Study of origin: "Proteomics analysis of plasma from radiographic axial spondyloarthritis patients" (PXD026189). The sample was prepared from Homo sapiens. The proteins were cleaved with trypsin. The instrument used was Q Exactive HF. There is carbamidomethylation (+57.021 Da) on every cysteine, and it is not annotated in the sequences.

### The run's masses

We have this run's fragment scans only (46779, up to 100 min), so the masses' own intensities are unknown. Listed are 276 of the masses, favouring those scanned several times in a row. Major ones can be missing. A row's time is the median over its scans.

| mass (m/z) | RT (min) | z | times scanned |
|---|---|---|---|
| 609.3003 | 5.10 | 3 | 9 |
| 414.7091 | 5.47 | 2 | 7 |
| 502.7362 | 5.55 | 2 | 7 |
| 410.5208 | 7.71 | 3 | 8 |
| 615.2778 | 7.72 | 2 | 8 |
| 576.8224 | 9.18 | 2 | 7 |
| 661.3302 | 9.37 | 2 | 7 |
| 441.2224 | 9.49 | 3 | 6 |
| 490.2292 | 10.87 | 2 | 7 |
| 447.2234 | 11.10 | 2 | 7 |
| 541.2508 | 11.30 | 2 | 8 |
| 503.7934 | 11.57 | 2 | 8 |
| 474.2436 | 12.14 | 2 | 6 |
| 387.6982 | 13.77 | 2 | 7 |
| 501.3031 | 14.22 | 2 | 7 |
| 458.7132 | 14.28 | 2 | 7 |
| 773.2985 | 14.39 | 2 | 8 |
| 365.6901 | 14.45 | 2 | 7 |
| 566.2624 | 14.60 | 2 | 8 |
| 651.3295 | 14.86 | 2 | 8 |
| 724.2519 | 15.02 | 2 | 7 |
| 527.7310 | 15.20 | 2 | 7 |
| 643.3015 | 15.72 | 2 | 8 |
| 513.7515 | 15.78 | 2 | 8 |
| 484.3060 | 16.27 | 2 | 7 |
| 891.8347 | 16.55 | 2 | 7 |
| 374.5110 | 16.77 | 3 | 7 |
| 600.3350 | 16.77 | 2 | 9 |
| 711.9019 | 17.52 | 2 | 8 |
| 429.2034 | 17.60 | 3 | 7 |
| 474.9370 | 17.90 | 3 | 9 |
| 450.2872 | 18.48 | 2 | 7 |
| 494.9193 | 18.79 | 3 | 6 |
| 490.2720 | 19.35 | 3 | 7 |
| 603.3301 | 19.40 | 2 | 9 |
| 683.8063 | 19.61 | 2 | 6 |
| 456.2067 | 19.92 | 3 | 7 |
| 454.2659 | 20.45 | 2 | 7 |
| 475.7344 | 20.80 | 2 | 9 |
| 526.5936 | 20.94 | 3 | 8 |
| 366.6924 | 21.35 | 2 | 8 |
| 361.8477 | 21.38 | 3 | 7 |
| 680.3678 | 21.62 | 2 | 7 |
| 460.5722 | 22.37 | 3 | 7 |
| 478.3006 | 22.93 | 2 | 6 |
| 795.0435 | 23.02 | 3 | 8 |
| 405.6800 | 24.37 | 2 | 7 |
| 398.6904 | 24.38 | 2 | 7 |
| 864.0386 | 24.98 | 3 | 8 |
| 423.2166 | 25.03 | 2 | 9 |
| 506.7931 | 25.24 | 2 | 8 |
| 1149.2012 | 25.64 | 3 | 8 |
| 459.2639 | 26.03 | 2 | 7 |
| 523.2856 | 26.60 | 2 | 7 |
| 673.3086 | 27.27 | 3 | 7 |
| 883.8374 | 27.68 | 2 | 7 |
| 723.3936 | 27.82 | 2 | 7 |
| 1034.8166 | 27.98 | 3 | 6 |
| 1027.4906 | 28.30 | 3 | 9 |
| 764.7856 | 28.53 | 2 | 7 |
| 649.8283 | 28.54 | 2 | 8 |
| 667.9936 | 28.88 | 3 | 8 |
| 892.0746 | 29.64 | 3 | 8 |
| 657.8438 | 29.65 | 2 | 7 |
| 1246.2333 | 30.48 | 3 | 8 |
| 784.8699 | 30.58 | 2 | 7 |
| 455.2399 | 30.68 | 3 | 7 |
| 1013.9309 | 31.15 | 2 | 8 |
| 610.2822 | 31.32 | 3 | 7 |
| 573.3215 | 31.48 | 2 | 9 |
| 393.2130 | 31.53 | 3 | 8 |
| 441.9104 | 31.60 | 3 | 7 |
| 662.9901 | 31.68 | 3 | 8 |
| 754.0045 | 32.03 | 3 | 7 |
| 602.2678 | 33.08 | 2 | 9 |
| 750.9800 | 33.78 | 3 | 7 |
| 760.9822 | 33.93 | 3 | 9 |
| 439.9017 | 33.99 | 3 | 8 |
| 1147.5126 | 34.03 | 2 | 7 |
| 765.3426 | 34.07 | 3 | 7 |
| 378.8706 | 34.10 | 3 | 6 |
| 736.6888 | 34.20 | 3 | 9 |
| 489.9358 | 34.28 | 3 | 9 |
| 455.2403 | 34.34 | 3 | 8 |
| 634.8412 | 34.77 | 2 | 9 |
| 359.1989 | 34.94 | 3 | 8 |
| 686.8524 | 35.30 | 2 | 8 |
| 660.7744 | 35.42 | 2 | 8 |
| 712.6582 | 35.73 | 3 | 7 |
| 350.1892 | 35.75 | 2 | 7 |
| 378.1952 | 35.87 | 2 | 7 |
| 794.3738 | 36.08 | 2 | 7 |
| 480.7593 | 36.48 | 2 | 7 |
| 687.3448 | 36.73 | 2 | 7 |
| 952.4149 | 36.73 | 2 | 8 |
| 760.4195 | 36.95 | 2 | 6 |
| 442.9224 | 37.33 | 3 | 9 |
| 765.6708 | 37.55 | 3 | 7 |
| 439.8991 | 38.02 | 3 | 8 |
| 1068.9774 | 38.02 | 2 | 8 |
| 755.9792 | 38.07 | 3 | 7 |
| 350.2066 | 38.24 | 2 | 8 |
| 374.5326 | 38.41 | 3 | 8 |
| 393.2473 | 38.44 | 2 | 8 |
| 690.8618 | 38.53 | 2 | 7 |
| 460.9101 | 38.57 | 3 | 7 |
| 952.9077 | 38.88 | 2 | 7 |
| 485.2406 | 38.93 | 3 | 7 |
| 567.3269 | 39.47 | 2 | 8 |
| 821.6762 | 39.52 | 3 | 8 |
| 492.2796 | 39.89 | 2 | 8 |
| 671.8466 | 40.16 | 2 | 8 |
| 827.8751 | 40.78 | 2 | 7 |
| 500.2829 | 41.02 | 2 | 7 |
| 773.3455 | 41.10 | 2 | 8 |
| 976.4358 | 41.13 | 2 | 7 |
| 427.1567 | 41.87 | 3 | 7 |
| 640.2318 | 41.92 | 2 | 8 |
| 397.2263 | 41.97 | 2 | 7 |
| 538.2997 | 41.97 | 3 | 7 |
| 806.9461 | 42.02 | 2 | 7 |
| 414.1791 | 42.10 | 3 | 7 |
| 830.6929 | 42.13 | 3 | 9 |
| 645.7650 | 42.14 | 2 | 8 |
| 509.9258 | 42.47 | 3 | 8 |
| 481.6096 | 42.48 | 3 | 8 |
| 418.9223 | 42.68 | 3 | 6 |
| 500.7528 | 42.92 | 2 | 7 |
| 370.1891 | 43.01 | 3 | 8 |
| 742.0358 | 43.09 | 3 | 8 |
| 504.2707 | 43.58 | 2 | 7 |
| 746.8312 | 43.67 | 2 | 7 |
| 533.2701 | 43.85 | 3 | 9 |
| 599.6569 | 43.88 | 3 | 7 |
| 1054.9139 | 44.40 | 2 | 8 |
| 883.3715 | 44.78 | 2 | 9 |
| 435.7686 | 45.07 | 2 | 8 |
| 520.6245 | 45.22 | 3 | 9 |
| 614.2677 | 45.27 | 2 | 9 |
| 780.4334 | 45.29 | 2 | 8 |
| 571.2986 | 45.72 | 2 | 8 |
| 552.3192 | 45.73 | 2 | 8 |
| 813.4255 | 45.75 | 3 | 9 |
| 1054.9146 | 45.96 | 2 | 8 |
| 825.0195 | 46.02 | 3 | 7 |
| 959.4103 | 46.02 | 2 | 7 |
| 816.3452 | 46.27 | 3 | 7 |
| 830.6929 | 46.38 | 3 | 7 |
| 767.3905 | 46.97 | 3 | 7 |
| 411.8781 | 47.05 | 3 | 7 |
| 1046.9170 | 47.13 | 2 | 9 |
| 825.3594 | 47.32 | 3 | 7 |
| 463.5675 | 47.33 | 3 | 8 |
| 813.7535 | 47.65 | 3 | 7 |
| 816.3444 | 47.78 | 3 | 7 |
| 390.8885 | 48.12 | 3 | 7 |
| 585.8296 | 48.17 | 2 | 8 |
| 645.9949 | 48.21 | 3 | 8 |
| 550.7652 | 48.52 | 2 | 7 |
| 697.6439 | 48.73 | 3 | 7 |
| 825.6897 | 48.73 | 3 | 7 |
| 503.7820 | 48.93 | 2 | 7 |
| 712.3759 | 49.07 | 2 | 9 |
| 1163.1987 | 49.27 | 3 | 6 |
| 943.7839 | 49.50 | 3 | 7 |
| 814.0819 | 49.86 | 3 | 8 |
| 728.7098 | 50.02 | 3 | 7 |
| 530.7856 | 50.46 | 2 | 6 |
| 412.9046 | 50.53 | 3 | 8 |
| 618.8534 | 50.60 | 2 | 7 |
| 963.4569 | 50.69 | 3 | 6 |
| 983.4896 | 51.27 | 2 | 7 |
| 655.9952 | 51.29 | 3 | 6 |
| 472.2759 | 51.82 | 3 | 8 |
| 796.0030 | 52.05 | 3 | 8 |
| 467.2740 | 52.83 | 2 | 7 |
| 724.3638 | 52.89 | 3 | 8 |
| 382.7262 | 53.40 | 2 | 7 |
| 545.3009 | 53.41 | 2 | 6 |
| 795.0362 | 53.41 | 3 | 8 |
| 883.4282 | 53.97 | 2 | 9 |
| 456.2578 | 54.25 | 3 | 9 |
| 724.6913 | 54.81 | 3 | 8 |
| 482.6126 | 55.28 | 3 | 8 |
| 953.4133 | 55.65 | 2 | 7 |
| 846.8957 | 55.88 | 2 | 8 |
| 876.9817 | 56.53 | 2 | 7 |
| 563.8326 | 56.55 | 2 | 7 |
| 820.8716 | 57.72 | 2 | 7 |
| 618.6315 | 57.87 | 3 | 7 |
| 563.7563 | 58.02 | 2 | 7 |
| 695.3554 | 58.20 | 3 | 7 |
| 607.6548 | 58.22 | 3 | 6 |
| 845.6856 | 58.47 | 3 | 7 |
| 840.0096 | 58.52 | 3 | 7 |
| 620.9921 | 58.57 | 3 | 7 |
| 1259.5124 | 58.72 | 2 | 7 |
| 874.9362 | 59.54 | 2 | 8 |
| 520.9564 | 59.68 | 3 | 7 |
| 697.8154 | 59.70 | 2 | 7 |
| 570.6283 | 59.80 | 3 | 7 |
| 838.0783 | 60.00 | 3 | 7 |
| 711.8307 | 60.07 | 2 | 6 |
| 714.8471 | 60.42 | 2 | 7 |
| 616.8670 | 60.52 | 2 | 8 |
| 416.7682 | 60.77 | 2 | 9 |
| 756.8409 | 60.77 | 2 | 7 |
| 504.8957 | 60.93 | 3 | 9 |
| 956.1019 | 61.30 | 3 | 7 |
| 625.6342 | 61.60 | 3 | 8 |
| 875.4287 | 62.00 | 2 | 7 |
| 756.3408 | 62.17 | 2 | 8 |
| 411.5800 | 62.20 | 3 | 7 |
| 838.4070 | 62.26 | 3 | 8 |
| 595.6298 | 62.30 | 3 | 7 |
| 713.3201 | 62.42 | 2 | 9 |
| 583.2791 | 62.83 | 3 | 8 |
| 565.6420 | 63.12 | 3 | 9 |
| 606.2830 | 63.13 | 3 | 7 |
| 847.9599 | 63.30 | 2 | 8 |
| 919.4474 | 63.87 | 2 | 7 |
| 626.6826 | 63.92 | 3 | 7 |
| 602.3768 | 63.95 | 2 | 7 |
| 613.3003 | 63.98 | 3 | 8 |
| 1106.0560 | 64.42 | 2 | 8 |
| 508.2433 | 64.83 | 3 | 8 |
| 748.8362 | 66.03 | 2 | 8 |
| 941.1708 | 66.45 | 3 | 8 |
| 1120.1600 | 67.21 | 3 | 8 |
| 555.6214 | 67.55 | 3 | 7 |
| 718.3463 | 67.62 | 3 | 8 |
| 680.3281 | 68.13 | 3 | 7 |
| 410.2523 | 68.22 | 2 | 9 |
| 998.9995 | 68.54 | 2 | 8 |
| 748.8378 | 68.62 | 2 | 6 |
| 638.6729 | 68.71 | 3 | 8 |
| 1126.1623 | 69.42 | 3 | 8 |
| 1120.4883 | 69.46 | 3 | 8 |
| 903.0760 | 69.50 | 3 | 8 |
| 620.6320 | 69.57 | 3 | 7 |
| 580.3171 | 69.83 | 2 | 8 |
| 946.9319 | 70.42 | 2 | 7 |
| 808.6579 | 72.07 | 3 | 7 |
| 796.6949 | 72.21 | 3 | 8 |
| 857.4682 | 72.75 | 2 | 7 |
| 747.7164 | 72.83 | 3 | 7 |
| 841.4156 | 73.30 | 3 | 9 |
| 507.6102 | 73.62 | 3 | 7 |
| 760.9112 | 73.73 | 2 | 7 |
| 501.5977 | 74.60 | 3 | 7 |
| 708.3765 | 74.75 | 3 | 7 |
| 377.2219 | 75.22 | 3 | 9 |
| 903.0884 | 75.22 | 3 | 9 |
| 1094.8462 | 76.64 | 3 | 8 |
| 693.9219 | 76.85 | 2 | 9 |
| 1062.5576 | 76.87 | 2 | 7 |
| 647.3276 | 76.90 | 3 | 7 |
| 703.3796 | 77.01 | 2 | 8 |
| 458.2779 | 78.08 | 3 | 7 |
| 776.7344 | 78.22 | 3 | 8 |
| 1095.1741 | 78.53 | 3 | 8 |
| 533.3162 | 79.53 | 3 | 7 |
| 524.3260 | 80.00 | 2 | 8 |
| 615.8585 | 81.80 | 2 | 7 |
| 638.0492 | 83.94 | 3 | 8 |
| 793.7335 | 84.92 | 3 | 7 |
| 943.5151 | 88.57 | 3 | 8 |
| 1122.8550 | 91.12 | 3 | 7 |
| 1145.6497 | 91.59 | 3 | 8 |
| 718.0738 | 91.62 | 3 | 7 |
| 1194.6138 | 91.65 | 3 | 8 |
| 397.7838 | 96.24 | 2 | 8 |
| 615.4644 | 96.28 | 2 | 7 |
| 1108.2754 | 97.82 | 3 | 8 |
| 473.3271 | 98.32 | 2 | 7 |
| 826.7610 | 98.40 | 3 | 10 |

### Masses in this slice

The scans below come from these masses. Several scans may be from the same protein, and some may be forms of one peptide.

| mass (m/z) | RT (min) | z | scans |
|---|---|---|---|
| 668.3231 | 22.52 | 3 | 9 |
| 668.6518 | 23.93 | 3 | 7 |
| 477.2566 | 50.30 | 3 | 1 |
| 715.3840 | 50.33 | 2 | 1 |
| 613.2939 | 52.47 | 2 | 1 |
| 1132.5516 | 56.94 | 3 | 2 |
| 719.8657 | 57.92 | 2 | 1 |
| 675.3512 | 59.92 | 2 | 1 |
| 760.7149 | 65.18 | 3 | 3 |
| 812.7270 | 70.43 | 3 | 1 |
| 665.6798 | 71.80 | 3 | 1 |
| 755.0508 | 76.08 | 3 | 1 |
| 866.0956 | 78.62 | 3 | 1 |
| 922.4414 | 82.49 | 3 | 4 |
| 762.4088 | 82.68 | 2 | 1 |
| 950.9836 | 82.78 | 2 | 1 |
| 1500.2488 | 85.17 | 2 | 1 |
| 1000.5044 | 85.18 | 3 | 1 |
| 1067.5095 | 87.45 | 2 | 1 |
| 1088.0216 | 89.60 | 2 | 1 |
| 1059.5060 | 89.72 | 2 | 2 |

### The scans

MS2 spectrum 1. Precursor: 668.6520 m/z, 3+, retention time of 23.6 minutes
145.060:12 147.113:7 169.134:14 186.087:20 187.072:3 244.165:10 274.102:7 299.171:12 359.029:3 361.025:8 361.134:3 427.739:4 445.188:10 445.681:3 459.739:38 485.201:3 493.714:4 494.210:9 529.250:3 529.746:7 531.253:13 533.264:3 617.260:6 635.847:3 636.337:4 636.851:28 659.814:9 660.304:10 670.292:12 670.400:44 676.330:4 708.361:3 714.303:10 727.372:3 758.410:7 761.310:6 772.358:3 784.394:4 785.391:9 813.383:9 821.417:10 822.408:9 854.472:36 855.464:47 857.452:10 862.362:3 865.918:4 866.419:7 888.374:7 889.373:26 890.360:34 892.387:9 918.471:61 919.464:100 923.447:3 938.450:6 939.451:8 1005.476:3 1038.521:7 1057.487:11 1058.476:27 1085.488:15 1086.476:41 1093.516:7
Assignments: 918.471 is y8, 1086.476 is b10, 459.739 is y8(2+), 854.472 is y8-CH4SO, 890.360 is b8, 1058.476 is a10, 145.060 is b2, 821.417 is y7, 822.408 is y14(2+), 494.210 is b9(2+), 274.102 is b3, 866.419 is y15(2+)+i, 147.113 is y1, 761.310 is b7, 865.918 is y15(2+), 427.739 is y8-CH4SO(2+), 636.337 is y5, 445.681 is b8(2+), 485.201 is b9-H2O(2+), 361.134 is b4
Peptide candidates:
1) SGQ[Deamidated]SEDRQ[Deamidated]PVPGQQM[Oxidation]TLK (prob. 0.85)
2) SGQ[Deamidated]SEDRQPVPGQQM[Oxidation]TLK at M+1 (prob. 0.10)
From: Complement C3 (C3, P01024)

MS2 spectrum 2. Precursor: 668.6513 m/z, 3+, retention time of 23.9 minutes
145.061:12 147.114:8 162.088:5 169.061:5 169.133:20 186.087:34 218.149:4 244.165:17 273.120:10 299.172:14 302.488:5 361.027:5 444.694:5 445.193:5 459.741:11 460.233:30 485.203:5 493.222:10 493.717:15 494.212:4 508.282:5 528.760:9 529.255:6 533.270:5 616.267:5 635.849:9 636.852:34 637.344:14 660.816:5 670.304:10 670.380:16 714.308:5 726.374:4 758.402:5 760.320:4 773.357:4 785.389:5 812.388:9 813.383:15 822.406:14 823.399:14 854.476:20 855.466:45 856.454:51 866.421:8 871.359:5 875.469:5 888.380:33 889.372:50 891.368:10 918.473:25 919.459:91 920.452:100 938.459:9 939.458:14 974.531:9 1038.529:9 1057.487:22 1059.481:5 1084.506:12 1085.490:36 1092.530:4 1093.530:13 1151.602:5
Assignments: 919.459 is y8, 889.372 is b8, 855.466 is y8-CH4SO, 1085.490 is b10, 460.233 is y8(2+), 493.717 is b9(2+), 822.406 is y7, 145.061 is b2, 273.120 is b3, 147.114 is y1, 866.421 is y15(2+), 445.193 is b8(2+), 485.203 is b9-NH3(2+), 871.359 is b8-H2O, 758.402 is y7-CH4SO, 508.282 is y4, 760.320 is b7
Peptide candidates:
1) SGQSEDRQ[Deamidated]PVPGQQ[Deamidated]M[Oxidation]TLK (prob. 0.45)
2) SGQSEDRQ[Deamidated]PVPGQ[Deamidated]QM[Oxidation]TLK (prob. 0.40)
From: Complement C3 (C3, P01024)

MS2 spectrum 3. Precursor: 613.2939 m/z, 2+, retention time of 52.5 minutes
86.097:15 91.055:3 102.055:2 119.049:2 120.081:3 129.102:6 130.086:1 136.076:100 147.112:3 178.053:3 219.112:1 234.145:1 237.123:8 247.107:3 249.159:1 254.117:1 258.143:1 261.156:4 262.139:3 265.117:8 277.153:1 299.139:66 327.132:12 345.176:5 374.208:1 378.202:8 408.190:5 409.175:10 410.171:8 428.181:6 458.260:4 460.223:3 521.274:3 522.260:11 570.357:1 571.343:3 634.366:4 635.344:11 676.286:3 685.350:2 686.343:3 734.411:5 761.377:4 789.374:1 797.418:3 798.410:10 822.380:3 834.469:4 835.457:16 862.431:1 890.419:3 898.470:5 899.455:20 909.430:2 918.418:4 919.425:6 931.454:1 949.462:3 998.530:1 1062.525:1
Assignments: 136.076 is immonium Y, 299.139 is a2, 899.455 is y7, 835.457 is y7-CH4SO, 86.097 is immonium L/I, 327.132 is b2, 522.260 is y4, 635.344 is y5, 409.175 is y3, 798.410 is y6, 410.171 is b3-H2O, 237.123 is YT-CO internal, 265.117 is YT internal, 378.202 is TYL internal, 129.102 is y1-H2O, 428.181 is b3, 734.411 is y6-CH4SO, 345.176 is y3-CH4SO, 458.260 is y4-CH4SO, 571.343 is y5-CH4SO, 147.112 is y1, 247.107 is YT-H2O internal, 262.139 is y2, 1062.525 is y8, 277.153 is YL internal, 130.086 is y1-NH3, 249.159 is YL-CO internal, 374.208 is LIM[Oxidation] internal
Peptide candidates:
1) YYTYLIM[Oxidation]N[Deamidated]K (prob. 0.98)
From: Complement C3 (C3, P01024)

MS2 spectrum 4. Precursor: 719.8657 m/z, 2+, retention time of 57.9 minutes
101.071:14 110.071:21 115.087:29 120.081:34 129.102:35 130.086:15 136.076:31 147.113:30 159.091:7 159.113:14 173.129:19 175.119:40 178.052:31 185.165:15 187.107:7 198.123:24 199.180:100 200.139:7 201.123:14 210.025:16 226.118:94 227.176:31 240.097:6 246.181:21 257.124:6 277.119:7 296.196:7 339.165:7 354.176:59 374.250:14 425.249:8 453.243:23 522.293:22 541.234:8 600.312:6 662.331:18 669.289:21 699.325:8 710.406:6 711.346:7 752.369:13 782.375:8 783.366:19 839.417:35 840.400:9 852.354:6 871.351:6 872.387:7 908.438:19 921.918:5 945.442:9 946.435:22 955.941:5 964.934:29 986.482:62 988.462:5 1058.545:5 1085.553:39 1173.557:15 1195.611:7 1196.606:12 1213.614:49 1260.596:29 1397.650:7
Assignments: 226.118 is b2, 986.482 is y8, 354.176 is b3, 1213.614 is y10, 1085.553 is y9, 839.417 is y7, 129.102 is y1-H2O, 120.081 is immonium F, 147.113 is y1, 198.123 is a2, 453.243 is b4, 522.293 is y4, 246.181 is y2, 662.331 is y11-H2O(2+), 130.086 is y1-NH3, 101.071 is immonium Q, 425.249 is a4, 711.346 is parent-NH3(2+), 1195.611 is y10-H2O, 277.119 is EF internal, 257.124 is QQ internal, 600.312 is b5
Peptide candidates:
1) PQQVFSTEFEVK (prob. 0.99)
From: Complement C3 (C3, P01024)

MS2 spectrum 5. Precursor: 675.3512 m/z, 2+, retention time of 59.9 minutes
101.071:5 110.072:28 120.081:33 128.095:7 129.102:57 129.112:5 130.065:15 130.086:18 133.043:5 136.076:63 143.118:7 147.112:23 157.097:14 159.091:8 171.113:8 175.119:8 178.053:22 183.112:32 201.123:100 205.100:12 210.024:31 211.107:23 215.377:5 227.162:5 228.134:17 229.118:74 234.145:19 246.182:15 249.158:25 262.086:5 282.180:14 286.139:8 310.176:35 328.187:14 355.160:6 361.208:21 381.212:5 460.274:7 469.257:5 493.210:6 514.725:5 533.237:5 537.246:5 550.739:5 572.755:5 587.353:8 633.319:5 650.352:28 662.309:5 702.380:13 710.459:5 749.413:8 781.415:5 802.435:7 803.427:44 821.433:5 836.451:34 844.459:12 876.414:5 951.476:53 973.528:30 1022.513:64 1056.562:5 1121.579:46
Assignments: 201.123 is a2, 229.118 is b2, 1022.513 is y9, 129.102 is y1-H2O, 951.476 is y8, 1121.579 is y10, 310.176 is b3-H2O, 836.451 is y7, 650.352 is y5, 147.112 is y1, 211.107 is b2-H2O, 361.208 is y3, 130.086 is y1-NH3, 246.182 is y2, 328.187 is b3, 171.113 is VA internal, 749.413 is y6, 286.139 is VAD internal, 159.091 is immonium W, 143.118 is VA-CO internal, 460.274 is y4, 381.212 is b4-H2O, 633.319 is y5-NH3
Peptide candidates:
1) EVVADSVW[Trp->Kynurenin]VDVK (prob. 0.90)
From: Complement C3 (C3, P01024)

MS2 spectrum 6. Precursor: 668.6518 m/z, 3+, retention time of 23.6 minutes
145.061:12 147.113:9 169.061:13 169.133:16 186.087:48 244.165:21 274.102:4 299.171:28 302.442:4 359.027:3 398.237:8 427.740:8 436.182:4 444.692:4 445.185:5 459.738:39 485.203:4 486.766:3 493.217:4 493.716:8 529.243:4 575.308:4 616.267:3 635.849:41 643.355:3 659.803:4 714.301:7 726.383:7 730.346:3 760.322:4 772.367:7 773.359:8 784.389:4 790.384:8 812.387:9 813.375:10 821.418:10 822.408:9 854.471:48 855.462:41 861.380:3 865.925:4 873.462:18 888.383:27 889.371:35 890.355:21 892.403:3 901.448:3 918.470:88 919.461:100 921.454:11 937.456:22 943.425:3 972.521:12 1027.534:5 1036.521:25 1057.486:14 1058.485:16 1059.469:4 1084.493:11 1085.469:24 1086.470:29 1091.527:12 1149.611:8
The same precursor as scan 1 and at about the same time. Shared peaks include that scan's b8, b10, y1, y7, y8, y8(2+), y14(2+) and y15(2+).
Assignments: 918.470 is y8, 854.471 is y8-CH4SO, 459.738 is y8(2+), 1086.470 is b10, 890.355 is b8, 145.061 is b2, 821.418 is y7, 822.408 is y14(2+), 147.113 is y1, 427.740 is y8-CH4SO(2+), 274.102 is b3, 865.925 is y15(2+), 485.203 is b9-H2O(2+), 901.448 is y8-NH3
Peptide candidates:
1) SGQ[Deamidated]SEDRQ[Deamidated]PVPGQQM[Oxidation]TLK (prob. 0.65)
From: Complement C3 (C3, P01024), if the peptide is right

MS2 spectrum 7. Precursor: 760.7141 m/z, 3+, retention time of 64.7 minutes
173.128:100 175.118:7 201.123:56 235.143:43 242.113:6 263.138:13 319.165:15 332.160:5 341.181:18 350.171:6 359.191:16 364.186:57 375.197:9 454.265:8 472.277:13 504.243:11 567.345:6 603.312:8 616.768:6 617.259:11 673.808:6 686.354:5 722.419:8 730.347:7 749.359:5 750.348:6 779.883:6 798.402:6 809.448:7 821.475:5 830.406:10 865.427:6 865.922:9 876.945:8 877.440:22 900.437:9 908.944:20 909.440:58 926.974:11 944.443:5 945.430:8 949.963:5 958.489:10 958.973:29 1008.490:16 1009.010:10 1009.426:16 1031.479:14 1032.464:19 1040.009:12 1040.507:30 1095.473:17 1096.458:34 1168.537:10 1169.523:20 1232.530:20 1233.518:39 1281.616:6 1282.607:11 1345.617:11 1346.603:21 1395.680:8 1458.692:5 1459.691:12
Assignments: 173.128 is a2, 909.440 is y17(2+), 364.186 is b3, 201.123 is b2, 235.143 is YV-CO internal, 1233.518 is y11, 1096.458 is y10, 1040.507 is y19(2+), 958.973 is y18(2+), 877.440 is y17-CH4SO(2+), 1346.603 is y12, 1169.523 is y11-CH4SO, 1032.464 is y10-CH4SO, 1009.426 is y9, 359.191 is VSAT internal, 263.138 is YV internal, 1459.691 is y13, 617.259 is y11(2+), 504.243 is y4, 1282.607 is y12-CH4SO, 926.974 is y18-CH4SO(2+), 830.406 is y15(2+), 900.437 is y17-H2O(2+), 865.922 is y16(2+), 375.197 is y3, 945.430 is y9-CH4SO, 603.312 is y5, 1395.680 is y13-CH4SO, 175.118 is y1, 730.347 is y13(2+), 798.402 is y15-CH4SO(2+), 673.808 is y12(2+), 779.883 is y14(2+), 750.348 is y6, 350.171 is YVS internal, 949.963 is y18-H2O(2+), 332.160 is YVS-H2O internal
Peptide candidates:
1) SLYVSATVILHSGSDM[Oxidation]VQ[Deamidated]AER (prob. 0.99)
From: Complement C3 (C3, P01024)

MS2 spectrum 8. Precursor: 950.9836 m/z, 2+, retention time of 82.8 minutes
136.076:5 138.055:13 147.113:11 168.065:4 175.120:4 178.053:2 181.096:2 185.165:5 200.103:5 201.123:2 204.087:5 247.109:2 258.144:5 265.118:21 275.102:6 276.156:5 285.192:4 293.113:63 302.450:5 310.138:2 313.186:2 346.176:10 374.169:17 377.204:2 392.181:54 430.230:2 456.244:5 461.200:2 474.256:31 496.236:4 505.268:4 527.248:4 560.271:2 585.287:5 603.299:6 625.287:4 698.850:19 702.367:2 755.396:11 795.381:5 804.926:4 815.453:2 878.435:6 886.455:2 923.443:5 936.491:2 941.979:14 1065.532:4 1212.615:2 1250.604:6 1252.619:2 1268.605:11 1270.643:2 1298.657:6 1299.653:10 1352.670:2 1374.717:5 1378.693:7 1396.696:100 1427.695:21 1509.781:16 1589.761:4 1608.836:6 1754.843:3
Assignments: 1396.696 is y12, 293.113 is b2, 392.181 is b3, 474.256 is y4, 1427.695 is b12, 265.118 is a2, 698.850 is y12(2+), 374.169 is b3-H2O, 1509.781 is y13, 941.979 is parent-H2O(2+), 755.396 is y13(2+), 147.113 is y1, 1299.653 is y11, 1378.693 is y12-H2O, 275.102 is b2-H2O, 1298.657 is b11, 603.299 is y5, 1608.836 is y14, 276.156 is y2, 136.076 is immonium Y, 456.244 is y4-H2O, 585.287 is y5-H2O, 258.144 is y2-H2O, 505.268 is b4, 804.926 is y14(2+), 1065.532 is y9, 1754.843 is b15, 702.367 is y6, 1212.615 is y10, 815.453 is y7, 886.455 is y15(2+), 377.204 is y3
Peptide candidates:
1) EYVLPSFEVIVEPTEK, carrying a sodium ion in place of a proton (+21.982 Da) at an undetermined site (prob. 0.90)
From: Complement C3 (C3, P01024)

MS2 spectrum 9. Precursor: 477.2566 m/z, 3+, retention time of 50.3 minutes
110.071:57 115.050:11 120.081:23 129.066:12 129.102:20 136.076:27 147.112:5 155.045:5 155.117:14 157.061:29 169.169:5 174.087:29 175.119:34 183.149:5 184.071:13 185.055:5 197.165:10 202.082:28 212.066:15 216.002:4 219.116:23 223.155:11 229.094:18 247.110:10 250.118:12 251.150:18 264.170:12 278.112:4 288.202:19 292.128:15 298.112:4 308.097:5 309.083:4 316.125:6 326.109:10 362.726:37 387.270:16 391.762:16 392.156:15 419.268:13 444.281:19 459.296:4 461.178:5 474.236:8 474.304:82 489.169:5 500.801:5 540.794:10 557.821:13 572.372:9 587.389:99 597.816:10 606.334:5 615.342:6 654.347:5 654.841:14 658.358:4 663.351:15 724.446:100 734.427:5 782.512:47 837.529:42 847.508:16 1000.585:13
Assignments: 724.446 is y6, 587.389 is y5, 474.304 is y4, 110.071 is immonium H, 837.529 is y7, 362.726 is y6(2+), 175.119 is y1, 174.087 is a2, 202.082 is b2, 136.076 is immonium Y, 288.202 is y2, 251.150 is LH internal, 229.094 is NN internal, 387.270 is y3, 392.156 is NNY internal, 184.071 is b2-H2O, 1000.585 is y8, 419.268 is y7(2+), 557.821 is y9(2+), 250.118 is NY-CO internal, 223.155 is LH-CO internal, 316.125 is b3, 500.801 is y8(2+), 185.055 is b2-NH3, 606.334 is y10-NH3(2+), 658.358 is y11(2+), 278.112 is NY internal, 298.112 is b3-H2O
Peptide candidates:
1) NSNNYLHLSVLR (prob. 0.99)
From: Complement C3 (C3, P01024)

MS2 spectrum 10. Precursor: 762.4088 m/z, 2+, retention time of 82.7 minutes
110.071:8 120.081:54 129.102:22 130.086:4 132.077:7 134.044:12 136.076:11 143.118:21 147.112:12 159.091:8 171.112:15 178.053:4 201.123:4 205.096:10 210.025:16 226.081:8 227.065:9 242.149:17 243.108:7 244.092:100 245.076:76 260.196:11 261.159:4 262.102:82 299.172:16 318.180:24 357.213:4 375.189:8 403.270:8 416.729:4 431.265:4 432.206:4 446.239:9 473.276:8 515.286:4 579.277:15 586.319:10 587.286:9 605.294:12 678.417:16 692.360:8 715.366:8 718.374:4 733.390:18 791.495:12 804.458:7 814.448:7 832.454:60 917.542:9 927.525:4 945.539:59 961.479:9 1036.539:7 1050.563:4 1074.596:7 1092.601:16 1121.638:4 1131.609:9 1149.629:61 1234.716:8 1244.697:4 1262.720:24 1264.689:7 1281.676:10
Assignments: 244.092 is y2-H2O, 262.102 is y2, 245.076 is y2-NH3, 1149.629 is b11, 832.454 is b8, 945.539 is b9, 120.081 is immonium F, 318.180 is AFV internal, 1262.720 is b12, 143.118 is GI-CO internal, 733.390 is b7, 242.149 is IQ internal, 1092.601 is b10, 299.172 is GIQ internal, 171.112 is GI internal, 579.277 is y5, 134.044 is y1, 586.319 is b6, 205.096 is FG internal, 917.542 is a9, 446.239 is FGIQ internal, 1131.609 is b11-H2O, 692.360 is y6, 715.366 is b7-H2O, 473.276 is b9(2+), 375.189 is y3, 1234.716 is a12, 814.448 is b8-H2O, 804.458 is a8, 1074.596 is b10-H2O, 1244.697 is b12-H2O, 357.213 is b3, 416.729 is b8(2+), 431.265 is AFVI internal, 432.206 is y4, 515.286 is b5, 1121.638 is a11, 927.525 is b9-H2O, 261.159 is IF internal
Peptide candidates:
1) KVEGTAFVIFGIQD (prob. 0.99)
From: Complement C3 (C3, P01024)

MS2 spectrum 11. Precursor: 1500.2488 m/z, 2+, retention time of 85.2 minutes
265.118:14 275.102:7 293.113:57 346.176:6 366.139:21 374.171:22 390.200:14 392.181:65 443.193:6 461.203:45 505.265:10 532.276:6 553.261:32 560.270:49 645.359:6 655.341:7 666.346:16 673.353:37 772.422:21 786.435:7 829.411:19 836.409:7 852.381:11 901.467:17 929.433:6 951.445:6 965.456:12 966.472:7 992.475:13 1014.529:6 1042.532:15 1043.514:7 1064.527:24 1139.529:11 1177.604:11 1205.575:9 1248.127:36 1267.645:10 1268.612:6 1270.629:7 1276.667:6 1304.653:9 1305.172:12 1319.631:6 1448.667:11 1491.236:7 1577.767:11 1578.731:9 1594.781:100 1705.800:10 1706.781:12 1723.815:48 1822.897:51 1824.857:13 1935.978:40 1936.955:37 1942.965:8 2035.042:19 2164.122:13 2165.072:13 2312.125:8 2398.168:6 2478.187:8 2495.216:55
Compared with scan 8, the neutral mass is about 1098.53 Da heavier. Recurring here: that scan's b2, b3 and b4. Moved by the same mass, divided by the ion's charge: that scan's y11 to 2398.168 (y19 here), y12 to 2495.216 (y20 here), y12(2+) to 1248.127 (y20(2+) here), y13(2+) to 1304.653 (y21(2+) here).
Assignments: 1594.781 is y12, 392.181 is b3, 293.113 is b2, 2495.216 is y20, 1822.897 is y14, 560.270 is PSFEV internal, 1723.815 is y13, 461.203 is PSFE internal, 1935.978 is y15, 673.353 is PSFEVI internal, 1248.127 is y20(2+), 553.261 is y4, 1064.527 is b9, 374.171 is b3-H2O, 829.411 is y6, 2035.042 is y16, 666.346 is y5, 390.200 is y3, 265.118 is a2, 992.475 is y7, 2164.122 is y17, 965.456 is b8, 1706.781 is y13-NH3, 1177.604 is b10, 1577.767 is y12-NH3, 1139.529 is y8, 505.265 is b4, 1267.645 is y9, 1705.800 is y13-H2O, 1304.653 is y21(2+), 2478.187 is y20-NH3, 275.102 is b2-H2O, 836.409 is b7, 1491.236 is parent-H2O(2+), 2398.168 is y19, 1276.667 is b11
Peptide candidates:
1) EYVLPSFEVIVEPTEKFYYIYNEK (prob. 0.99)
From: Complement C3 (C3, P01024)

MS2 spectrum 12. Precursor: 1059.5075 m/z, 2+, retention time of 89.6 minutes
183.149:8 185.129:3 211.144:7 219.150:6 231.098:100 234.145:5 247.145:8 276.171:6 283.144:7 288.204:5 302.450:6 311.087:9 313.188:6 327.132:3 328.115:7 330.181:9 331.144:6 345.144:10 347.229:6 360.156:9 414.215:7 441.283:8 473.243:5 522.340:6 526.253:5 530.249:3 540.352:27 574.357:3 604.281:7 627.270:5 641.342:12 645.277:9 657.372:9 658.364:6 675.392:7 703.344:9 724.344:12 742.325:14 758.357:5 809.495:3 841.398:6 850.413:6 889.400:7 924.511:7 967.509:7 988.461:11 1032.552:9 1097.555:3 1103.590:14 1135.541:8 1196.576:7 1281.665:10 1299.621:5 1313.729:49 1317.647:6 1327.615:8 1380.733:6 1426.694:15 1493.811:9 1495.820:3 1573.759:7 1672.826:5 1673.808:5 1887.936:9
Assignments: 231.098 is y2, 1426.694 is b12, 724.344 is b6, 345.144 is y3, 360.156 is PFD internal, 703.344 is PFDLMV internal, 1887.936 is b16, 1327.615 is b11, 414.215 is KPGM internal, 283.144 is a2, 1573.759 is b13, 604.281 is PFDLM internal, 1196.576 is b10, 328.115 is y3-NH3, 473.243 is PFDL internal, 1299.621 is a11, 1672.826 is b14, 327.132 is y3-H2O
Peptide candidates:
1) YFKPGMPFDLMVFVTNPD (prob. 0.90)
From: Complement C3 (C3, P01024)

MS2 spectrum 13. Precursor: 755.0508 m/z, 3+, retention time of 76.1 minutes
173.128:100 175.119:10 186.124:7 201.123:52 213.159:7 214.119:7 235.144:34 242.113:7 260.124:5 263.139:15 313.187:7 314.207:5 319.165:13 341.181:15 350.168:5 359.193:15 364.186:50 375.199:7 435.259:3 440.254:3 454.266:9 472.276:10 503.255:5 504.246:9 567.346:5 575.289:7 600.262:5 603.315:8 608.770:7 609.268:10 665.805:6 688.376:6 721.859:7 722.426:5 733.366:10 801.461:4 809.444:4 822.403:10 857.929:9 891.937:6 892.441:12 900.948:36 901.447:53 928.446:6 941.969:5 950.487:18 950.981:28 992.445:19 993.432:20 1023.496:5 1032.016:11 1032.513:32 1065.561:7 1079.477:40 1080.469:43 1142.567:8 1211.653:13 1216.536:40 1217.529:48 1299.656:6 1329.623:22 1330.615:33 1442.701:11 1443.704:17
Against scan 7, the neutral mass is about 16.99 Da lighter. The peaks in common include scan 7's b2, b3, y1 and y3. Shifted by that mass, divided by the ion's charge: that scan's y6 to 733.366, y9 to 992.445, y10 to 1079.477, y11 to 1216.536, y11(2+) to 608.770.
Assignments: 173.128 is a2, 901.447 is y17(2+)+i, 201.123 is b2, 364.186 is b3, 1217.529 is y11+i, 1079.477 is y10, 1216.536 is y11, 900.948 is y17(2+), 235.144 is YV-CO internal, 1330.615 is y12+i, 950.981 is y18(2+)+i, 1329.623 is y12, 992.445 is y9, 950.487 is y18(2+), 1443.704 is y13+i, 359.193 is VSAT internal, 263.139 is YV internal, 892.441 is y17-NH3(2+), 1032.016 is y19(2+), 1442.701 is y13, 822.403 is b16-H2O(2+), 175.119 is y1, 733.366 is y6, 609.268 is y11(2+)+i, 603.315 is b6-H2O, 375.199 is y3, 242.113 is SAT-H2O internal, 721.859 is y13(2+), 608.770 is y11(2+), 213.159 is VI internal, 891.937 is y17-H2O(2+), 260.124 is SAT internal, 314.207 is TVI internal, 941.969 is y18-NH3(2+), 600.262 is y11-NH3(2+), 350.168 is YVS internal, 1023.496 is y19-NH3(2+), 503.255 is y4
Peptide candidates:
1) SLYVSATVILHSGSDMVQAER (prob. 0.99)
From: Complement C3 (C3, P01024)

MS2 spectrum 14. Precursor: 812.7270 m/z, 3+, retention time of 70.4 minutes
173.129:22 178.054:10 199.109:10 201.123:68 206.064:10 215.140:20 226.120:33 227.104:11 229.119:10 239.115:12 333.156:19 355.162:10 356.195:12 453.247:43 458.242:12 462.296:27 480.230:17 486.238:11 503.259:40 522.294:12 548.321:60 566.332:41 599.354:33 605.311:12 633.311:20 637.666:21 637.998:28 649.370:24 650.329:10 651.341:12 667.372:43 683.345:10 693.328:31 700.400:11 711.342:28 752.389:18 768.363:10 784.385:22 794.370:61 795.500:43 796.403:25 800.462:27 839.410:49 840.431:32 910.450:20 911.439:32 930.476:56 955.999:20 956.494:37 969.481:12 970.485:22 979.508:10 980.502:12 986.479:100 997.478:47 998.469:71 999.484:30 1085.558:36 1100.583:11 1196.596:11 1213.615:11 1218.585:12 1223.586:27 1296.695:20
Assignments: 986.479 is y8, 839.410 is y7, 997.478 is b8, 667.372 is b5, 1085.558 is y9, 711.342 is y12-H2O(2+), 1223.586 is b10, 796.403 is b6, 910.450 is b7, 752.389 is y6, 522.294 is y4, 651.341 is y5, 969.481 is y8-NH3, 1213.615 is y10, 1196.596 is y10-NH3, 355.162 is PQ[Deamidated]Q internal, 650.329 is b5-NH3
Peptide candidates:
1) IRAYYENSPQ[Deamidated]QVFSTEFEVK (prob. 0.30)
2) IRAYYEN[Deamidated]SPQQVFSTEFEVK (prob. 0.10)
From: Complement C3 (C3, P01024), if the peptide is right

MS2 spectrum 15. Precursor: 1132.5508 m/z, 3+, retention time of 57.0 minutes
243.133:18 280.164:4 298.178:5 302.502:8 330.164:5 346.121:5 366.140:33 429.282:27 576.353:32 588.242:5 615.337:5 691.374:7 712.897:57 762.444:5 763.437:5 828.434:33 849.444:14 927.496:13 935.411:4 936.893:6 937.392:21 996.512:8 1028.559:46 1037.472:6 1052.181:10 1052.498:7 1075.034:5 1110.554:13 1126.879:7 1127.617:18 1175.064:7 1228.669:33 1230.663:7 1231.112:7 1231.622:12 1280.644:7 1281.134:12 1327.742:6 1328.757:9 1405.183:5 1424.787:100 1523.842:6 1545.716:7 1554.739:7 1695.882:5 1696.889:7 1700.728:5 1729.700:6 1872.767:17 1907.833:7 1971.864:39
Assignments: 1424.787 is y13, 712.897 is y13(2+), 1028.559 is y9, 1971.864 is b18, 1228.669 is y11, 828.434 is y7, 576.353 is y5, 429.282 is y4, 243.133 is b2, 1127.617 is y10, 1872.767 is b17, 927.496 is y8, 1231.622 is y23(2+)+i, 1696.889 is y16+i, 1126.879 is parent-NH3(3+), 1231.112 is y23(2+), 691.374 is y6, 1280.644 is y24(2+), 1327.742 is y12, 936.893 is b17(2+), 1523.842 is y14, 330.164 is b3, 1700.728 is b15, 1695.882 is y16, 762.444 is y14(2+), 588.242 is b5, 346.121 is ESE internal, 298.178 is PVT internal, 280.164 is y5-NH3(2+), 935.411 is b8
Peptide candidates:
1) LESEETM[Oxidation]VLEAHDAQ[Deamidated]GDVPVTVTVHDFPGKK (prob. 0.85)
From: Complement C3 (C3, P01024)

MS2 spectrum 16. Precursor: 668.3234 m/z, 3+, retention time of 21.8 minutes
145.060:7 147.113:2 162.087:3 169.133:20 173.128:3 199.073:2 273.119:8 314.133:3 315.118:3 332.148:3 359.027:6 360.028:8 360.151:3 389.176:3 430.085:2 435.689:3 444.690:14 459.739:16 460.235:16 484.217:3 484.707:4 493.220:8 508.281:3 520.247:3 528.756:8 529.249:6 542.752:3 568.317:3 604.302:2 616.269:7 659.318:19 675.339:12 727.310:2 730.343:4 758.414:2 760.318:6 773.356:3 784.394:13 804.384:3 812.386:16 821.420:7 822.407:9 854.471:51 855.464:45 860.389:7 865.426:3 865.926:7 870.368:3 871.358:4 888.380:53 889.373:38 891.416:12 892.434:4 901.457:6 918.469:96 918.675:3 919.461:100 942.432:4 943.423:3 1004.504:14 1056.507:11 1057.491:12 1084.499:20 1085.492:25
Assignments: 918.469 is y8, 888.380 is b8, 854.471 is y8-CH4SO, 1084.499 is b10, 459.739 is y8(2+), 444.690 is b8(2+), 1056.507 is a10, 493.220 is b9(2+), 273.119 is b3, 145.060 is b2, 865.926 is y15(2+)+i, 860.389 is a8, 821.420 is y7, 760.318 is b7, 484.707 is b9-NH3(2+), 871.358 is b8-NH3, 484.217 is b9-H2O(2+), 435.689 is b8-H2O(2+), 508.281 is y4, 865.426 is y15(2+), 804.384 is y7-NH3, 870.368 is b8-H2O, 542.752 is b10(2+), 360.151 is b4, 147.113 is y1
Peptide candidates:
1) SGQSEDRQPVPGQQM[Oxidation]TLK at M+1 (prob. 0.30)
2) SGQSEDRQPVPGQ[Deamidated]QM[Oxidation]TLK (prob. 0.20)
3) SGQSEDRQPVPGQQ[Deamidated]M[Oxidation]TLK (prob. 0.20)
From: Complement C3 (C3, P01024), if the peptide is right

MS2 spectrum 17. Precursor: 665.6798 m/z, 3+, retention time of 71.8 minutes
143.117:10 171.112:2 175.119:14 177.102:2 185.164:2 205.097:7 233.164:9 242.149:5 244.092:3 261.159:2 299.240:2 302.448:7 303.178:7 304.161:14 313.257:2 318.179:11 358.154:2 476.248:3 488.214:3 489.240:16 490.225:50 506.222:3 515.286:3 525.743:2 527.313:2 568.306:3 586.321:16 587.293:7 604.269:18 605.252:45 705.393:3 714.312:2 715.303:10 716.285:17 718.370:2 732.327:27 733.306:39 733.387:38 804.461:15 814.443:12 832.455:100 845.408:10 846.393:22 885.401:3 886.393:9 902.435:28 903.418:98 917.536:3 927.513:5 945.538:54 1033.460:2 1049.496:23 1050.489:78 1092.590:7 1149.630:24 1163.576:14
Against scan 10, this peptide measures about 471.21 Da heavier. Shared peaks include that scan's b5, b6, b7, b8, b9 and b11. Moved by the same mass: scan 10's y1 to 605.252 (y5 here), y2 to 733.306 (y6 here), y3 to 846.393 (y7 here), y4 to 903.418 (y8 here), y5 to 1050.489 (y9 here).
Assignments: 832.455 is b8, 903.418 is y8, 1050.489 is y9, 945.538 is b9, 490.225 is y4, 605.252 is y5, 733.306 is y6, 733.387 is b7, 902.435 is b17-NH3(2+), 1149.630 is b11, 846.393 is y7, 716.285 is y6-NH3, 586.321 is b6, 804.461 is a8, 304.161 is y2, 1163.576 is y10, 175.119 is y1, 814.443 is b8-H2O, 318.179 is AFV internal, 715.303 is y6-H2O, 143.117 is GI-CO internal, 233.164 is IF-CO internal, 886.393 is y8-NH3, 205.097 is FG internal, 242.149 is IQ internal, 705.393 is a7, 885.401 is y8-H2O, 568.306 is b6-H2O, 244.092 is QD internal, 515.286 is b5, 171.112 is GI internal, 358.154 is y6-H2O(2+), 1033.460 is y9-NH3, 261.159 is IF internal, 177.102 is FG-CO internal, 525.743 is y9(2+)
Peptide candidates:
1) KVEGTAFVIFGIQDGEQ[Deamidated]R (prob. 0.95)
From: Complement C3 (C3, P01024)

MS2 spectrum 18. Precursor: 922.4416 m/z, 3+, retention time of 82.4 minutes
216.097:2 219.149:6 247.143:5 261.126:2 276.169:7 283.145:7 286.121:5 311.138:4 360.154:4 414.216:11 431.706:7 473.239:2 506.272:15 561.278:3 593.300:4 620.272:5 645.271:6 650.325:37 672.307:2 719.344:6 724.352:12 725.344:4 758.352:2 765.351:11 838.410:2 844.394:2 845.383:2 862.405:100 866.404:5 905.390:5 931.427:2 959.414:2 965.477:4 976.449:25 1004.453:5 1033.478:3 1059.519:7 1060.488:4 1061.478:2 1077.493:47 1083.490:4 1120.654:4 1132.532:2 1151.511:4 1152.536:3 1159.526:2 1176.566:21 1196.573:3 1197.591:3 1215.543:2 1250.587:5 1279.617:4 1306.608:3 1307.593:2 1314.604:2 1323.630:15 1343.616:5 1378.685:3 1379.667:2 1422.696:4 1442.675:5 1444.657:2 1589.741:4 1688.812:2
Assignments: 862.405 is y8, 1077.493 is y10, 650.325 is y6, 976.449 is y9, 1176.566 is y11, 506.272 is y4, 1323.630 is y12, 724.352 is b6, 414.216 is KPGM internal, 765.351 is y7, 276.169 is FK internal, 431.706 is y8(2+), 283.145 is a2, 219.149 is VF-CO internal, 719.344 is PFDLM[Oxidation]V internal, 645.271 is PGMPFD internal, 286.121 is PGM internal, 247.143 is VF internal, 620.272 is PFDLM[Oxidation] internal, 1343.616 is b11, 1442.675 is b12, 1279.617 is b11-CH4SO, 1422.696 is y13, 360.154 is PFD internal, 593.300 is b5, 1589.741 is b13, 1083.490 is b9, 311.138 is b2, 1196.573 is b10, 1378.685 is b12-CH4SO, 1306.608 is y12-NH3, 1159.526 is y11-NH3, 1688.812 is b14, 959.414 is y9-NH3, 216.097 is TN internal, 672.307 is b11(2+), 261.126 is LM[Oxidation] internal, 473.239 is PFDL internal, 844.394 is y8-H2O, 845.383 is y8-NH3
Peptide candidates:
1) YFKPGMPFDLM[Oxidation]VFVTNPDGSPAYR (prob. 0.99)
From: Complement C3 (C3, P01024)

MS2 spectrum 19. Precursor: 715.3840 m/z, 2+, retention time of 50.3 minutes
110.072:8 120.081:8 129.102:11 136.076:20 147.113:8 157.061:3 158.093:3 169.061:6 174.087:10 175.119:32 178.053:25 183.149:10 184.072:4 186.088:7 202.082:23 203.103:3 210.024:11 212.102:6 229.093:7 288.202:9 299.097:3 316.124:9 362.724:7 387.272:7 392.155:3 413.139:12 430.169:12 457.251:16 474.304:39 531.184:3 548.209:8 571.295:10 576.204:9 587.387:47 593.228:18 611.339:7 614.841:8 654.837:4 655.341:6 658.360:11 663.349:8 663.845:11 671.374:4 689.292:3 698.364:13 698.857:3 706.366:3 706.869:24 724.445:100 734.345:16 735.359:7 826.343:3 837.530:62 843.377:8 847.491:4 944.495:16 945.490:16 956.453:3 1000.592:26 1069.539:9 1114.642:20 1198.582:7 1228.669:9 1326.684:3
The same neutral mass as scan 9, in a different charge state and at about the same time. Recurring here: scan 9's y3, y4, y5, y6, y6(2+), y7, y8 and y11(2+).
Assignments: 724.445 is y6, 837.530 is y7, 587.387 is y5, 474.304 is y4, 175.119 is y1, 1000.592 is y8, 706.869 is parent-NH3(2+), 202.082 is b2, 1114.642 is y9, 136.076 is immonium Y, 593.228 is b5, 430.169 is b4, 413.139 is b4-NH3, 658.360 is y11(2+), 174.087 is a2, 1228.669 is y10, 576.204 is b5-NH3, 288.202 is y2, 316.124 is b3, 614.841 is y10(2+), 843.377 is b7, 110.072 is immonium H, 387.272 is y3, 362.724 is y6(2+), 229.093 is NN internal, 184.072 is b2-H2O, 299.097 is b3-NH3, 158.093 is y1-NH3, 392.155 is NNY internal, 826.343 is b7-NH3, 956.453 is b8, 706.366 is parent-H2O(2+), 689.292 is b6-NH3
Peptide candidates:
1) NSNNYLHLSVLR (prob. 0.99)
From: Complement C3 (C3, P01024)

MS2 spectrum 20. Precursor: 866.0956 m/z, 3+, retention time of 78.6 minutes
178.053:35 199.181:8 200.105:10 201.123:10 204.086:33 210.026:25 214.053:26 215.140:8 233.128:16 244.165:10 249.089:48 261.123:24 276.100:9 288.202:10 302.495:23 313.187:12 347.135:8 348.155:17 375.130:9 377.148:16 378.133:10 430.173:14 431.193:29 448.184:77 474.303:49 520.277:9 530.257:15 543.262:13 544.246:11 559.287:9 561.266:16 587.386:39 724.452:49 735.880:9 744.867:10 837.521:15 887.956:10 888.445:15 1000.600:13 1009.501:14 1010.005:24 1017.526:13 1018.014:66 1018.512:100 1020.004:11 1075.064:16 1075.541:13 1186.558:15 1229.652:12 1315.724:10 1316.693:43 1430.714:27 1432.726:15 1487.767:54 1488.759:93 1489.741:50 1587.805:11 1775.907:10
Relative to scan 19, this peptide measures about 1166.51 Da heavier. The peaks in common include that scan's y2, y4, y5, y6, y7 and y8.
Assignments: 1018.512 is y18(2+), 1488.759 is y13, 448.184 is b4, 724.452 is y6, 474.303 is y4, 249.089 is b2, 1316.693 is y11, 587.386 is y5, 1010.005 is y18-NH3(2+), 261.123 is PY internal, 348.155 is PYS internal, 233.128 is PY-CO internal, 561.266 is b5, 1075.064 is y19(2+), 377.148 is b3, 888.445 is y16(2+), 837.521 is y7, 430.173 is b4-H2O, 1009.501 is y18-H2O(2+), 543.262 is b5-H2O, 1000.600 is y8, 313.187 is QAL internal, 1229.652 is y10, 1587.805 is y14, 544.246 is b5-NH3, 744.867 is y13(2+), 1775.907 is y16, 288.202 is y2, 201.123 is TV internal, 735.880 is y13-H2O(2+), 276.100 is M[Oxidation]Q internal, 347.135 is M[Oxidation]QA internal
Peptide candidates:
1) TM[Oxidation]QALPYSTVGN[Deamidated]SNN[Deamidated]YLHLSVLR (prob. 0.55)
2) TM[Oxidation]QALPYSTVGN[Deamidated]SN[Deamidated]NYLHLSVLR (prob. 0.40)
From: Complement C3 (C3, P01024)

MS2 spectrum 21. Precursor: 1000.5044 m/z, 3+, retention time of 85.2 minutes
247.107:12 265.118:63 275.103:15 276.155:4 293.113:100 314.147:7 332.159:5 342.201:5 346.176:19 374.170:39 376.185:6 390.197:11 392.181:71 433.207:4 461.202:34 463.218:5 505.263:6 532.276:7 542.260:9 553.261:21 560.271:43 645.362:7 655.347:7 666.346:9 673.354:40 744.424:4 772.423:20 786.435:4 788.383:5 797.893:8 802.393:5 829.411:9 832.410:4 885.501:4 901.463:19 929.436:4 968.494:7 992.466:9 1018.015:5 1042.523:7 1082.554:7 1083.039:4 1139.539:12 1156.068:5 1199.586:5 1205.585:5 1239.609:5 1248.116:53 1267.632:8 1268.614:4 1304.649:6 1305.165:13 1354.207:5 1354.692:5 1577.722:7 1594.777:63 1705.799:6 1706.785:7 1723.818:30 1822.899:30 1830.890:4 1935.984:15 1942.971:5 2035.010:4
The same neutral mass as scan 11, at another charge and at about the same time. The peaks in common include scan 11's y9, y12, y13, y14, y15, y16, y20(2+) and y21(2+).
Assignments: 293.113 is b2, 392.181 is b3, 265.118 is a2, 1594.777 is y12, 1248.116 is y20(2+), 560.271 is PSFEV internal, 673.354 is PSFEVI internal, 374.170 is b3-H2O, 461.202 is PSFE internal, 1723.818 is y13, 1822.899 is y14, 553.261 is y4, 1935.984 is y15, 275.103 is b2-H2O, 1139.539 is y8, 390.197 is y3, 992.466 is y7, 666.346 is y5, 829.411 is y6, 797.893 is y12(2+), 1267.632 is y9, 1082.554 is y17(2+), 1706.785 is y13-NH3, 1577.722 is y12-NH3, 968.494 is y15(2+), 314.147 is PSF-H2O internal, 505.263 is b4, 1705.799 is y13-H2O, 1304.649 is y21(2+), 376.185 is FEV internal, 1156.068 is y18(2+), 463.218 is SFEV internal, 332.159 is PSF internal, 1018.015 is y16(2+), 1199.586 is y19(2+), 342.201 is EVI internal, 1239.609 is y20-NH3(2+), 1354.207 is y22(2+), 2035.010 is y16, 276.155 is y2
Peptide candidates:
1) EYVLPSFEVIVEPTEKFYYIYNEK (prob. 0.99)
From: Complement C3 (C3, P01024)

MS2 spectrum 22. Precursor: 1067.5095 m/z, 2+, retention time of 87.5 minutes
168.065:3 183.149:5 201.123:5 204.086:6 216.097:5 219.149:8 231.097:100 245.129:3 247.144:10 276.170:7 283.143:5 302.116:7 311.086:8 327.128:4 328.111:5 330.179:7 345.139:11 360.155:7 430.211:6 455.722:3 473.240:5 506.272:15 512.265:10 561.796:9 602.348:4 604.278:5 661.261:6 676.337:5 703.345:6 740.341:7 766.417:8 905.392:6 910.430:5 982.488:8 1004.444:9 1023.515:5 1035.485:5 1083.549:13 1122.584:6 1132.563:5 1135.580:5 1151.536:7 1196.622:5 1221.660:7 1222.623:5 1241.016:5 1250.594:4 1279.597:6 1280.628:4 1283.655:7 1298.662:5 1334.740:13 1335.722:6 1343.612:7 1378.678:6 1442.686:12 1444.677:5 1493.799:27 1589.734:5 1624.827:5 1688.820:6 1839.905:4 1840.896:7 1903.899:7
Relative to scan 12, the neutral mass is about 16.00 Da heavier. Shared peaks include that scan's y2 and y3. Moved by the same mass: that scan's b6 to 740.341, b11 to 1343.612, b12 to 1442.686, b13 to 1589.734, b14 to 1688.820.
Assignments: 231.097 is y2, 1442.686 is b12, 345.139 is y3, 302.116 is PGM[Oxidation] internal, 1840.896 is b16-CH4SO+i, 740.341 is b6, 1903.899 is b16, 360.155 is PFD internal, 1343.612 is b11, 1279.597 is y11-H2O, 1378.678 is b12-CH4SO, 661.261 is PGM[Oxidation]PFD internal, 703.345 is PFDLMV internal, 430.211 is KPGM[Oxidation] internal, 905.392 is y8-NH3, 1688.820 is b14, 604.278 is PFDLM internal, 1589.734 is b13, 328.111 is y3-NH3, 473.240 is PFDL internal, 1035.485 is b9-CH4SO, 1624.827 is b14-CH4SO, 283.143 is a2, 327.128 is y3-H2O, 1839.905 is b16-CH4SO
Peptide candidates:
1) YFKPGM[Oxidation]PFDLMVFVTNPD (prob. 0.55)
2) YFKP[Oxidation]GMPFDLMVFVTNPD (prob. 0.30)
From: Complement C3 (C3, P01024)

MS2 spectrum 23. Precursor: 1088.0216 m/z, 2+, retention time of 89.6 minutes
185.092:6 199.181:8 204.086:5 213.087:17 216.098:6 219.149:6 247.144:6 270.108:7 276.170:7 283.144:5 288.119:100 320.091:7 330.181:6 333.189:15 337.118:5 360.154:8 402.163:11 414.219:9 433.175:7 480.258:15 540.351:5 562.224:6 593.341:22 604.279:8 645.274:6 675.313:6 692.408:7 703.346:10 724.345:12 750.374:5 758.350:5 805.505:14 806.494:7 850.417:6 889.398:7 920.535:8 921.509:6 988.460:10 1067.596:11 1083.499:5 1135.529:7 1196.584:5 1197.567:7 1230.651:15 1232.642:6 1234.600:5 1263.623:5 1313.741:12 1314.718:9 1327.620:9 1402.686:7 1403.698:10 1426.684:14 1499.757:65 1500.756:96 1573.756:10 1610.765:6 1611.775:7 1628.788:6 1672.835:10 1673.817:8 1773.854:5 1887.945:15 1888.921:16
Relative to scan 12, the neutral mass is about 57.03 Da heavier. Recurring here: scan 12's b6, b10, b11, b12, b13, b14 and b16. Moved by the same mass: scan 12's y2 to 288.119 (y3 here), y3 to 402.163 (y4 here).
Assignments: 288.119 is y3, 1887.945 is b16, 1426.684 is b12, 724.345 is b6, 402.163 is y4, 703.346 is PFDLMV internal, 1672.835 is b14, 1573.756 is b13, 414.219 is KPGM internal, 1327.620 is b11, 360.154 is PFD internal, 604.279 is PFDLM internal, 270.108 is y3-H2O, 645.274 is PGMPFD internal, 1083.499 is b9, 1196.584 is b10, 283.144 is a2, 1773.854 is b15
Peptide candidates:
1) YFKPGMPFDLMVFVTNPDG (prob. 0.99)
From: Complement C3 (C3, P01024)

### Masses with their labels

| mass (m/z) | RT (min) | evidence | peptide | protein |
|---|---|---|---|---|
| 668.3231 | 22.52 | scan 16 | SGQSEDRQPVPGQQM[Oxidation]TLK at M+1 (only a guess) | C3, if the peptide is right |
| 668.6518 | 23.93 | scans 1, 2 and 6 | SGQ[Deamidated]SEDRQ[Deamidated]PVPGQQM[Oxidation]TLK | C3 |
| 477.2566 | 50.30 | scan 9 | NSNNYLHLSVLR | C3 |
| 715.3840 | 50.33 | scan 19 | NSNNYLHLSVLR | C3 |
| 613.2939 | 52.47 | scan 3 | YYTYLIM[Oxidation]N[Deamidated]K | C3 |
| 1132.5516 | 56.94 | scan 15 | LESEETM[Oxidation]VLEAHDAQ[Deamidated]GDVPVTVTVHDFPGKK | C3 |
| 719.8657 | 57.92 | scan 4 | PQQVFSTEFEVK | C3 |
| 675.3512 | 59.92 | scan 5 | EVVADSVW[Trp->Kynurenin]VDVK | C3 |
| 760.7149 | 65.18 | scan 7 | SLYVSATVILHSGSDM[Oxidation]VQ[Deamidated]AER | C3 |
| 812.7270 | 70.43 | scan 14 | IRAYYENSPQ[Deamidated]QVFSTEFEVK (only a guess) | C3, if the peptide is right |
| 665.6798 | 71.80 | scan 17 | KVEGTAFVIFGIQDGEQ[Deamidated]R | C3 |
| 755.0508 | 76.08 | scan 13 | SLYVSATVILHSGSDMVQAER | C3 |
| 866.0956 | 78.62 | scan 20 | TM[Oxidation]QALPYSTVGN[Deamidated]SNN[Deamidated]YLHLSVLR (site uncertain) | C3 |
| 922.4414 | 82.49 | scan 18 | YFKPGMPFDLM[Oxidation]VFVTNPDGSPAYR | C3 |
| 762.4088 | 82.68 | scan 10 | KVEGTAFVIFGIQD | C3 |
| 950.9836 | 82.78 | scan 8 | EYVLPSFEVIVEPTEK, carrying a sodium ion in place of a proton (+21.982 Da) at an undetermined site | C3 |
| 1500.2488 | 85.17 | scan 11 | EYVLPSFEVIVEPTEKFYYIYNEK | C3 |
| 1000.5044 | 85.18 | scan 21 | EYVLPSFEVIVEPTEKFYYIYNEK | C3 |
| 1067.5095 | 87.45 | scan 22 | YFKPGM[Oxidation]PFDLMVFVTNPD (site uncertain) | C3 |
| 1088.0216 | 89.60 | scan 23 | YFKPGMPFDLMVFVTNPDG | C3 |
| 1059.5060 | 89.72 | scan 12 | YFKPGMPFDLMVFVTNPD | C3 |

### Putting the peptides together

- Scans 1, 2, 3, 4, 5, 7, 8, 9, 10, 11, 12, 13, 15, 17, 18, 19, 20, 21, 22 and 23: 15 peptides of Complement C3 (C3, P01024). These scans cover residues 36-66, 214-249, 264-281, 323-343, 363-386, 440-462, 489-497, 545-556 and 567-584 of its 1663 residues. Scans 6, 14 and 16 may belong here too.